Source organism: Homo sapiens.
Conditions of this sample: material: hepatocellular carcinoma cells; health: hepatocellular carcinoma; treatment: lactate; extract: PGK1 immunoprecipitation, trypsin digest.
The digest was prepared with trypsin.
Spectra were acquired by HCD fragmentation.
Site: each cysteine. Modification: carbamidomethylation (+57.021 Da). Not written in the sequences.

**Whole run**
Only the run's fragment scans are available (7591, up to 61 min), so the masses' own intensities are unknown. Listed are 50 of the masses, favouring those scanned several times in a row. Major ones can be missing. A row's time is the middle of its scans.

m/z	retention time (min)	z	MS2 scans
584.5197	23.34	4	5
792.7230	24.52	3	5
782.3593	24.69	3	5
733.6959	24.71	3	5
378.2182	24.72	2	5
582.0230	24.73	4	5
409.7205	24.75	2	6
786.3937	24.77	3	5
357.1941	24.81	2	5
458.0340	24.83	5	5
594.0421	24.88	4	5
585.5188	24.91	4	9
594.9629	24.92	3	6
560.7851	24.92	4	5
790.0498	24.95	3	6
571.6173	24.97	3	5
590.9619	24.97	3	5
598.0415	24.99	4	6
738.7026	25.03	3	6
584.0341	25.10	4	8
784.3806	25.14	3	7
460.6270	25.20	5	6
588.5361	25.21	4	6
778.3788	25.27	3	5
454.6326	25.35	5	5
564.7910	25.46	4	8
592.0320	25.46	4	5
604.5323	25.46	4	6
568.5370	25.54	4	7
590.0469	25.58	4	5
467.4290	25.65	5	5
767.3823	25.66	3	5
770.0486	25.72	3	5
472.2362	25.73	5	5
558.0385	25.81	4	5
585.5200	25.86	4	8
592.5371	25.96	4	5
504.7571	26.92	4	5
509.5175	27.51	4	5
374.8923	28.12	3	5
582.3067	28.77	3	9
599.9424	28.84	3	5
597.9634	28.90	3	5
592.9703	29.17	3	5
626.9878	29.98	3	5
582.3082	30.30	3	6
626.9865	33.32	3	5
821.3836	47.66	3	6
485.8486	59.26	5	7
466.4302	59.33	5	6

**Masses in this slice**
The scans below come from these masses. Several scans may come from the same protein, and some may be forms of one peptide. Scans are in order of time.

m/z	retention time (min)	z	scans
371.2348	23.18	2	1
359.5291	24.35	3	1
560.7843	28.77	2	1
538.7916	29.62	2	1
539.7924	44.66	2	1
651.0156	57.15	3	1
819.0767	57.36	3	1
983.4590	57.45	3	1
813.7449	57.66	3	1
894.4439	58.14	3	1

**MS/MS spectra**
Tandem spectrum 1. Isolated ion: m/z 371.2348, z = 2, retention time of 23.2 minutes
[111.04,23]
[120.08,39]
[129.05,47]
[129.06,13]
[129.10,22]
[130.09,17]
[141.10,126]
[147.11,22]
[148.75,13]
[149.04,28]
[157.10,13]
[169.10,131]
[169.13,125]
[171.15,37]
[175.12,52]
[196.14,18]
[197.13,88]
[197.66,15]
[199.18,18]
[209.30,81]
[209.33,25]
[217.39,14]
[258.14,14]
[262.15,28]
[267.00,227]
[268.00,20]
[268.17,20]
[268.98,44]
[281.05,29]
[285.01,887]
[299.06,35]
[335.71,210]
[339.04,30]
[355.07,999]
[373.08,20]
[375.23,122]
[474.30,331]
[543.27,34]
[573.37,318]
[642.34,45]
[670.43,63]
Match: APVVLSR - confident, 99%
From: Urocanate hydratase (UROC1, Q96N76)
Assigned peaks: 141.10 = a2; 169.10 = b2; 175.12 = y1; 262.15 = y2; 268.17 = b3; 335.71 = y6 2+; 375.23 = y3; 474.30 = y4; 573.37 = y5; 670.43 = y6

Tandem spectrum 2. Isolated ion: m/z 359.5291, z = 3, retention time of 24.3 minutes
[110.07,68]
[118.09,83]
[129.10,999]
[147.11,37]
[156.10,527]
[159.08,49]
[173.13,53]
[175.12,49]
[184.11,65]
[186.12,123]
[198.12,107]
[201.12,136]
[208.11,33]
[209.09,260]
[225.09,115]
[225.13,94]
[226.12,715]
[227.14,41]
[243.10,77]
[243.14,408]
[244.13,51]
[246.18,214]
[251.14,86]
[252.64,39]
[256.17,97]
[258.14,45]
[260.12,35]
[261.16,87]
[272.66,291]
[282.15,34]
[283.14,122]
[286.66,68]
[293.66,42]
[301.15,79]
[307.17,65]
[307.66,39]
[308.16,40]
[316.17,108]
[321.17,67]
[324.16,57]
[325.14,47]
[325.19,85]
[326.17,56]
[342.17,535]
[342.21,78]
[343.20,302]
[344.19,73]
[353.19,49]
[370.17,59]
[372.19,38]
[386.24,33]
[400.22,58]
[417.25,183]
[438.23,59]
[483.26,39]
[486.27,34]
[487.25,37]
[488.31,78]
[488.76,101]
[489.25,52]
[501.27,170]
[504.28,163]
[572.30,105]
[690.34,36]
Match: KEKDALEDK as its M+1 isotope - possible, 55%
From: Rho guanine nucleotide exchange factor 11 (ARHGEF11, O15085), if the peptide is right
Assigned peaks: 129.10 = y1-H2O; 147.11 = y1; 244.13 = y2-H2O; 251.14 = b4 2+; 258.14 = b2; 286.66 = b5 2+; 343.20 = b6 2+; 353.19 = parent-H2O 3+; 386.24 = b3; 483.26 = b4-H2O; 501.27 = b4; 572.30 = b5

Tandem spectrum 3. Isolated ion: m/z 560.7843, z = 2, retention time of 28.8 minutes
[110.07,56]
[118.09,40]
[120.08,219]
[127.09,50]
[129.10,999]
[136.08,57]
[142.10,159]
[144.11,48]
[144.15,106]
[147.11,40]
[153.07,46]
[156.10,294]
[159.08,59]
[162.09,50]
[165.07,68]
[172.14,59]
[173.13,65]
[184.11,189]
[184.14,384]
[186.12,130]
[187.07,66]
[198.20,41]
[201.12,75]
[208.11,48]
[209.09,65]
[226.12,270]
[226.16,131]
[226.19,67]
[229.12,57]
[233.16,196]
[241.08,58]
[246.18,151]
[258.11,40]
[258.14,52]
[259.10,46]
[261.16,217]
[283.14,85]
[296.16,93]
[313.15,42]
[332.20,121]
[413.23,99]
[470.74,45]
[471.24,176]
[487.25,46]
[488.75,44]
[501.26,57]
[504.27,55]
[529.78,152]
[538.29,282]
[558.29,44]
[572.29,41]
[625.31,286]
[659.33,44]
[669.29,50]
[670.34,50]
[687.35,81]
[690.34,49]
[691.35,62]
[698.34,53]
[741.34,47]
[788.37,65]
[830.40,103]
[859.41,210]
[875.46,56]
Match: no reliable match

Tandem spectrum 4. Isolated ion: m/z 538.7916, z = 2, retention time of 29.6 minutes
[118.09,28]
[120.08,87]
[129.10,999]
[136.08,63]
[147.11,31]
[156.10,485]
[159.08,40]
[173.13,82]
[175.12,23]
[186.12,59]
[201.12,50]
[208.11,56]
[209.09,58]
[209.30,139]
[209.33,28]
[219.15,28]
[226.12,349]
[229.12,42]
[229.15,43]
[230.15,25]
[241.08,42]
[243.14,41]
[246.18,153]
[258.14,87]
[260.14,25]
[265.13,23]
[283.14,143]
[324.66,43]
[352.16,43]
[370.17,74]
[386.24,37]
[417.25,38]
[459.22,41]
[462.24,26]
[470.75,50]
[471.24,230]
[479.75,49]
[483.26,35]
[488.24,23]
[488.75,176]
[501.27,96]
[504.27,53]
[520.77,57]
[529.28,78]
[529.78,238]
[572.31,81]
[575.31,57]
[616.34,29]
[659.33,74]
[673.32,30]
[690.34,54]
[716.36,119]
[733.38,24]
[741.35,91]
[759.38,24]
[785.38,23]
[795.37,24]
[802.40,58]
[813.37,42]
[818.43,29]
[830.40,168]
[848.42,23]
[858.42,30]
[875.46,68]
Match: KEKDALEDK as its M+1 isotope - possible, 50%
From: Rho guanine nucleotide exchange factor 11 (ARHGEF11, O15085), if the peptide is right
Assigned peaks: 129.10 = y1-H2O; 147.11 = y1; 230.15 = a2; 258.14 = b2; 386.24 = b3; 483.26 = b4-H2O; 501.27 = b4; 504.27 = y4; 529.28 = parent-H2O 2+; 529.78 = parent-NH3 2+; 572.31 = b5; 575.31 = y5; 673.32 = y6-NH3; 690.34 = y6; 818.43 = y7

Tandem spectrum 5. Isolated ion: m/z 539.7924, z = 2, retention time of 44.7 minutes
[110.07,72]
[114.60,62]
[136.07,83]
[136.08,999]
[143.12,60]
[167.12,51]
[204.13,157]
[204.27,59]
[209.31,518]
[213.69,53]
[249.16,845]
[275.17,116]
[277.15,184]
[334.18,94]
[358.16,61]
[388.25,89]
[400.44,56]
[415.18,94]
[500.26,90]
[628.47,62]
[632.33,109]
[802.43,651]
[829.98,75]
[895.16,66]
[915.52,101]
Match: YLGIEDLAGK - confident, 99%
From: Urocanate hydratase (UROC1, Q96N76)
Assigned peaks: 136.08 = imm(Y); 204.13 = y2; 249.16 = a2; 275.17 = y3; 277.15 = b2; 334.18 = b3; 388.25 = y4; 415.18 = int GIED; 632.33 = y6; 802.43 = y8; 915.52 = y9

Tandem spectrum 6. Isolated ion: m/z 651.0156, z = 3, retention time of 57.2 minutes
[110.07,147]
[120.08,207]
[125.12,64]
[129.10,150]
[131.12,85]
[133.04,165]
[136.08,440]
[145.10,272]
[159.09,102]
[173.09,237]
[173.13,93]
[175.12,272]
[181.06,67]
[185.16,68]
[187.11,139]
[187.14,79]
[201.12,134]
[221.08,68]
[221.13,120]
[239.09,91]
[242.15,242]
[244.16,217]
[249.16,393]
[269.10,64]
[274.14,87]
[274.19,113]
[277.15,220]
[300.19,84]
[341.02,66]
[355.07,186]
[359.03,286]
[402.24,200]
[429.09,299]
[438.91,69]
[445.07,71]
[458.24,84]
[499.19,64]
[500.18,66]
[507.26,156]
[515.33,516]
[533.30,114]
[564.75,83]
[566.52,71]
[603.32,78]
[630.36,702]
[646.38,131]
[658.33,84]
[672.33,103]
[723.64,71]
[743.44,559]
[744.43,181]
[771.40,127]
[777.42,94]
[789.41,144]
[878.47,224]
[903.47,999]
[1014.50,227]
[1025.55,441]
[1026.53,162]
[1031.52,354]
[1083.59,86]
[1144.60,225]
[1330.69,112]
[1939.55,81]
Match: TATFSISVLQCLDIQVR - confident, 99%
From: Eukaryotic initiation factor 4A-III (EIF4A3, P38919)
Assigned peaks: 120.08 = imm(F); 133.04 = imm(C(cam)); 145.10 = a2; 173.09 = b2; 173.13 = int SI-CO; 175.12 = y1; 187.11 = int SV; 201.12 = int SI; 242.15 = int LQ; 274.14 = b3; 274.19 = y2; 300.19 = int ISV; 402.24 = y3; 507.26 = y8-H2O 2+; 515.33 = y4; 603.32 = b6-H2O; 630.36 = y5; 743.44 = y6; 789.41 = b8-H2O; 903.47 = y7; 1014.50 = y8-NH3; 1031.52 = y8; 1144.60 = y9; 1330.69 = y11

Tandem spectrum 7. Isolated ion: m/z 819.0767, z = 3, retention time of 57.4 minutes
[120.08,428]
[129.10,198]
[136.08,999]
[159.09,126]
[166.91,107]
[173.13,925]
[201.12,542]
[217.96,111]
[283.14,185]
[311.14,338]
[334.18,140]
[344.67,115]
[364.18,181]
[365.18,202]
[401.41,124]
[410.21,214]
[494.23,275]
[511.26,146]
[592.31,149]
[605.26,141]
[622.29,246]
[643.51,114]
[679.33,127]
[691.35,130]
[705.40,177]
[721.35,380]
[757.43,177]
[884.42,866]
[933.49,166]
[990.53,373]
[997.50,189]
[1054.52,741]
Match: TVYFVLFDSESIGIYVQEM[+15.9949]AK - confident, 99%
From: Core histone macro-H2A.1 (MACROH2A1, O75367)
Assigned peaks: 120.08 = imm(F); 129.10 = y1-H2O; 136.08 = imm(Y); 173.13 = a2; 201.12 = b2; 283.14 = int YF-CO; 311.14 = int YF; 334.18 = int GIY; 364.18 = b3; 365.18 = y3; 410.21 = int VYF; 494.23 = y4; 511.26 = b4; 592.31 = b5-H2O; 605.26 = y5-NH3; 622.29 = y5; 705.40 = b6-H2O; 721.35 = y6; 884.42 = y7; 997.50 = y8; 1054.52 = y9

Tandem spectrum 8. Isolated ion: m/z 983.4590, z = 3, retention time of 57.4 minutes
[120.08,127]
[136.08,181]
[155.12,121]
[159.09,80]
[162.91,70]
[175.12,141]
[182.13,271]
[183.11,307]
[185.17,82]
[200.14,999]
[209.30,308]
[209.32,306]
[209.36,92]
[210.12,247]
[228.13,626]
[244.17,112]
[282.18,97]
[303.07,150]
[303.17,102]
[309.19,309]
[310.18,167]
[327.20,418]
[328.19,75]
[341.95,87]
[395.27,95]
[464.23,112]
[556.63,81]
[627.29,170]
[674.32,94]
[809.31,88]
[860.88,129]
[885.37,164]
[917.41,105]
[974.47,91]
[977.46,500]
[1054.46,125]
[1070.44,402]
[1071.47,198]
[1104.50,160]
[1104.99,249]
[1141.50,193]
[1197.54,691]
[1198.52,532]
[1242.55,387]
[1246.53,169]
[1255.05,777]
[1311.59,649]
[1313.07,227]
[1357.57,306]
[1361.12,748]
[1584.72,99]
Match: QVVIDGETCLLDILDTAGQEEYSAMR with a sodium ion in place of a proton (+21.982 Da) (unlocalised) - probable, 90%
From: GTPase HRas (HRAS, P01112) (or a close relative)
Assigned peaks: 136.08 = imm(Y); 175.12 = y1; 200.14 = a2; 210.12 = b2-H2O; 228.13 = b2; 309.19 = b3-H2O; 310.18 = b3-NH3; 327.20 = b3; 464.23 = y4; 627.29 = y5; 860.88 = y15 2+; 885.37 = y7; 917.41 = y16 2+; 977.46 = parent-H2O 3+; 1070.44 = y9; 1104.50 = y19 2+; 1104.99 = y19 2+ 13C; 1141.50 = y10; 1197.54 = y21 2+; 1242.55 = y11; 1246.53 = y22-NH3 2+; 1255.05 = y22 2+; 1311.59 = y23 2+; 1357.57 = y12; 1361.12 = y24 2+

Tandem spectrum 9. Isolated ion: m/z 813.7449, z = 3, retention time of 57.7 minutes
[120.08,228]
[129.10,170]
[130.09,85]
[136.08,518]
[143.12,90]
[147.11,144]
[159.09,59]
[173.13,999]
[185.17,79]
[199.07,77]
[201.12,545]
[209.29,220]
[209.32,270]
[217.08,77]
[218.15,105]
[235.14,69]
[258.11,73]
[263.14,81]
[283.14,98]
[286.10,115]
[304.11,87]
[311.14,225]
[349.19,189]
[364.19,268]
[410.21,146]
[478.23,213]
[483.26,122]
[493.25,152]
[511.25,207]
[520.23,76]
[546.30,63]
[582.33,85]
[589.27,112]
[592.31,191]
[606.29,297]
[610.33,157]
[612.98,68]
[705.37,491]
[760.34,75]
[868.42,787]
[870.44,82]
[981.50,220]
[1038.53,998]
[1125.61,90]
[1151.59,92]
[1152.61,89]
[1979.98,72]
Relative to scan 7, this peptide measures about 16.00 Da lighter. Shared peaks include scan 7's b2, b3 and b4. Shifted by that mass: that scan's y3 to 349.19, y4 to 478.23, y5 to 606.29, y7 to 868.42, y8 to 981.50.
Match: TVYFVLFDSESIGIYVQEMAK - confident, 99%
From: Core histone macro-H2A.1 (MACROH2A1, O75367)
Assigned peaks: 120.08 = imm(F); 129.10 = y1-H2O; 130.09 = y1-NH3; 136.08 = imm(Y); 147.11 = y1; 173.13 = a2; 199.07 = int SE-H2O; 201.12 = b2; 217.08 = int SE; 218.15 = y2; 235.14 = int VY-CO; 258.11 = int QE; 263.14 = int VY; 283.14 = int YF-CO; 286.10 = int SES-H2O; 304.11 = int SES; 311.14 = int YF; 349.19 = y3; 364.19 = b3; 410.21 = int VYF; 478.23 = y4; 483.26 = a4; 493.25 = b4-H2O; 511.25 = b4; 582.33 = a5; 589.27 = y5-NH3; 592.31 = b5-H2O; 606.29 = y5; 610.33 = b5; 868.42 = y7; 981.50 = y8; 1038.53 = y9

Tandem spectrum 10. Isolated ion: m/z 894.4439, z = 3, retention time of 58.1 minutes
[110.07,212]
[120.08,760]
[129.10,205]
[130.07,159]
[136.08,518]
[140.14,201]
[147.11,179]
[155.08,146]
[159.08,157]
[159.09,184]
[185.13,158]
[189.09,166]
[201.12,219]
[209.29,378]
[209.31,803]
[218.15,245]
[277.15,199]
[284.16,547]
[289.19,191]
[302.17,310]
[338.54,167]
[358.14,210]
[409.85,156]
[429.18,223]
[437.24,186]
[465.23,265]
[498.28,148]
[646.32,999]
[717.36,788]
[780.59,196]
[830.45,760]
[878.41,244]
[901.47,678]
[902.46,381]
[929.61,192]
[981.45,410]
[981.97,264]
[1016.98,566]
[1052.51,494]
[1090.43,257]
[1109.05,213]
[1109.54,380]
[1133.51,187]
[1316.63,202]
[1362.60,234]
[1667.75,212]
Match: TSLYLAASASAEFFADIALAPMEAAK + a sodium ion in place of a proton (+21.982 Da) (site open) - probable, 90%
From: Solute carrier family 25 member 3 (SLC25A3, Q00325)
Assigned peaks: 120.08 = imm(F); 129.10 = y1-H2O; 136.08 = imm(Y); 147.11 = y1; 159.08 = int AS; 185.13 = int LA; 189.09 = b2; 201.12 = y2-NH3; 218.15 = y2; 277.15 = int LY; 284.16 = b3-H2O; 289.19 = y3; 302.17 = b3; 358.14 = int PME; 429.18 = int APME; 437.24 = a4; 465.23 = b4; 646.32 = y6; 717.36 = y7; 830.45 = y8; 901.47 = y9; 981.45 = y19 2+; 1016.98 = y20 2+; 1052.51 = y21 2+; 1109.05 = y22 2+; 1109.54 = y22 2+ 13C; 1316.63 = b13-H2O; 1667.75 = b16

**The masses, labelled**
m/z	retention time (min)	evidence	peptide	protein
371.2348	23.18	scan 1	APVVLSR	UROC1
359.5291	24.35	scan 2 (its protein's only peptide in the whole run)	KEKDALEDK as its M+1 isotope (uncertain)	ARHGEF11, if the peptide is right (rests on one peptide)
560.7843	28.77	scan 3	unknown	-
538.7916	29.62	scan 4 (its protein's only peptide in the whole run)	KEKDALEDK as its M+1 isotope (only a guess)	ARHGEF11, if the peptide is right (rests on one peptide)
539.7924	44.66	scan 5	YLGIEDLAGK	UROC1
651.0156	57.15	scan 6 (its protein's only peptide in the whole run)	TATFSISVLQCLDIQVR	EIF4A3 (rests on one peptide)
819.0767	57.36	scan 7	TVYFVLFDSESIGIYVQEM[+15.9949]AK	MACROH2A1
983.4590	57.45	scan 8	QVVIDGETCLLDILDTAGQEEYSAMR with a sodium ion in place of a proton (+21.982 Da); the site is not settled	HRAS (or a close relative)
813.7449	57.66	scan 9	TVYFVLFDSESIGIYVQEMAK	MACROH2A1
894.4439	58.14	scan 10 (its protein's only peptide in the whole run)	TSLYLAASASAEFFADIALAPMEAAK with a sodium ion in place of a proton (+21.982 Da) (unlocalised)	SLC25A3 (rests on one peptide)

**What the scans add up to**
- Scans 1 and 5: 2 peptides of Urocanate hydratase (UROC1, Q96N76). These scans cover residues 233-242 and 537-543 of its 676 residues.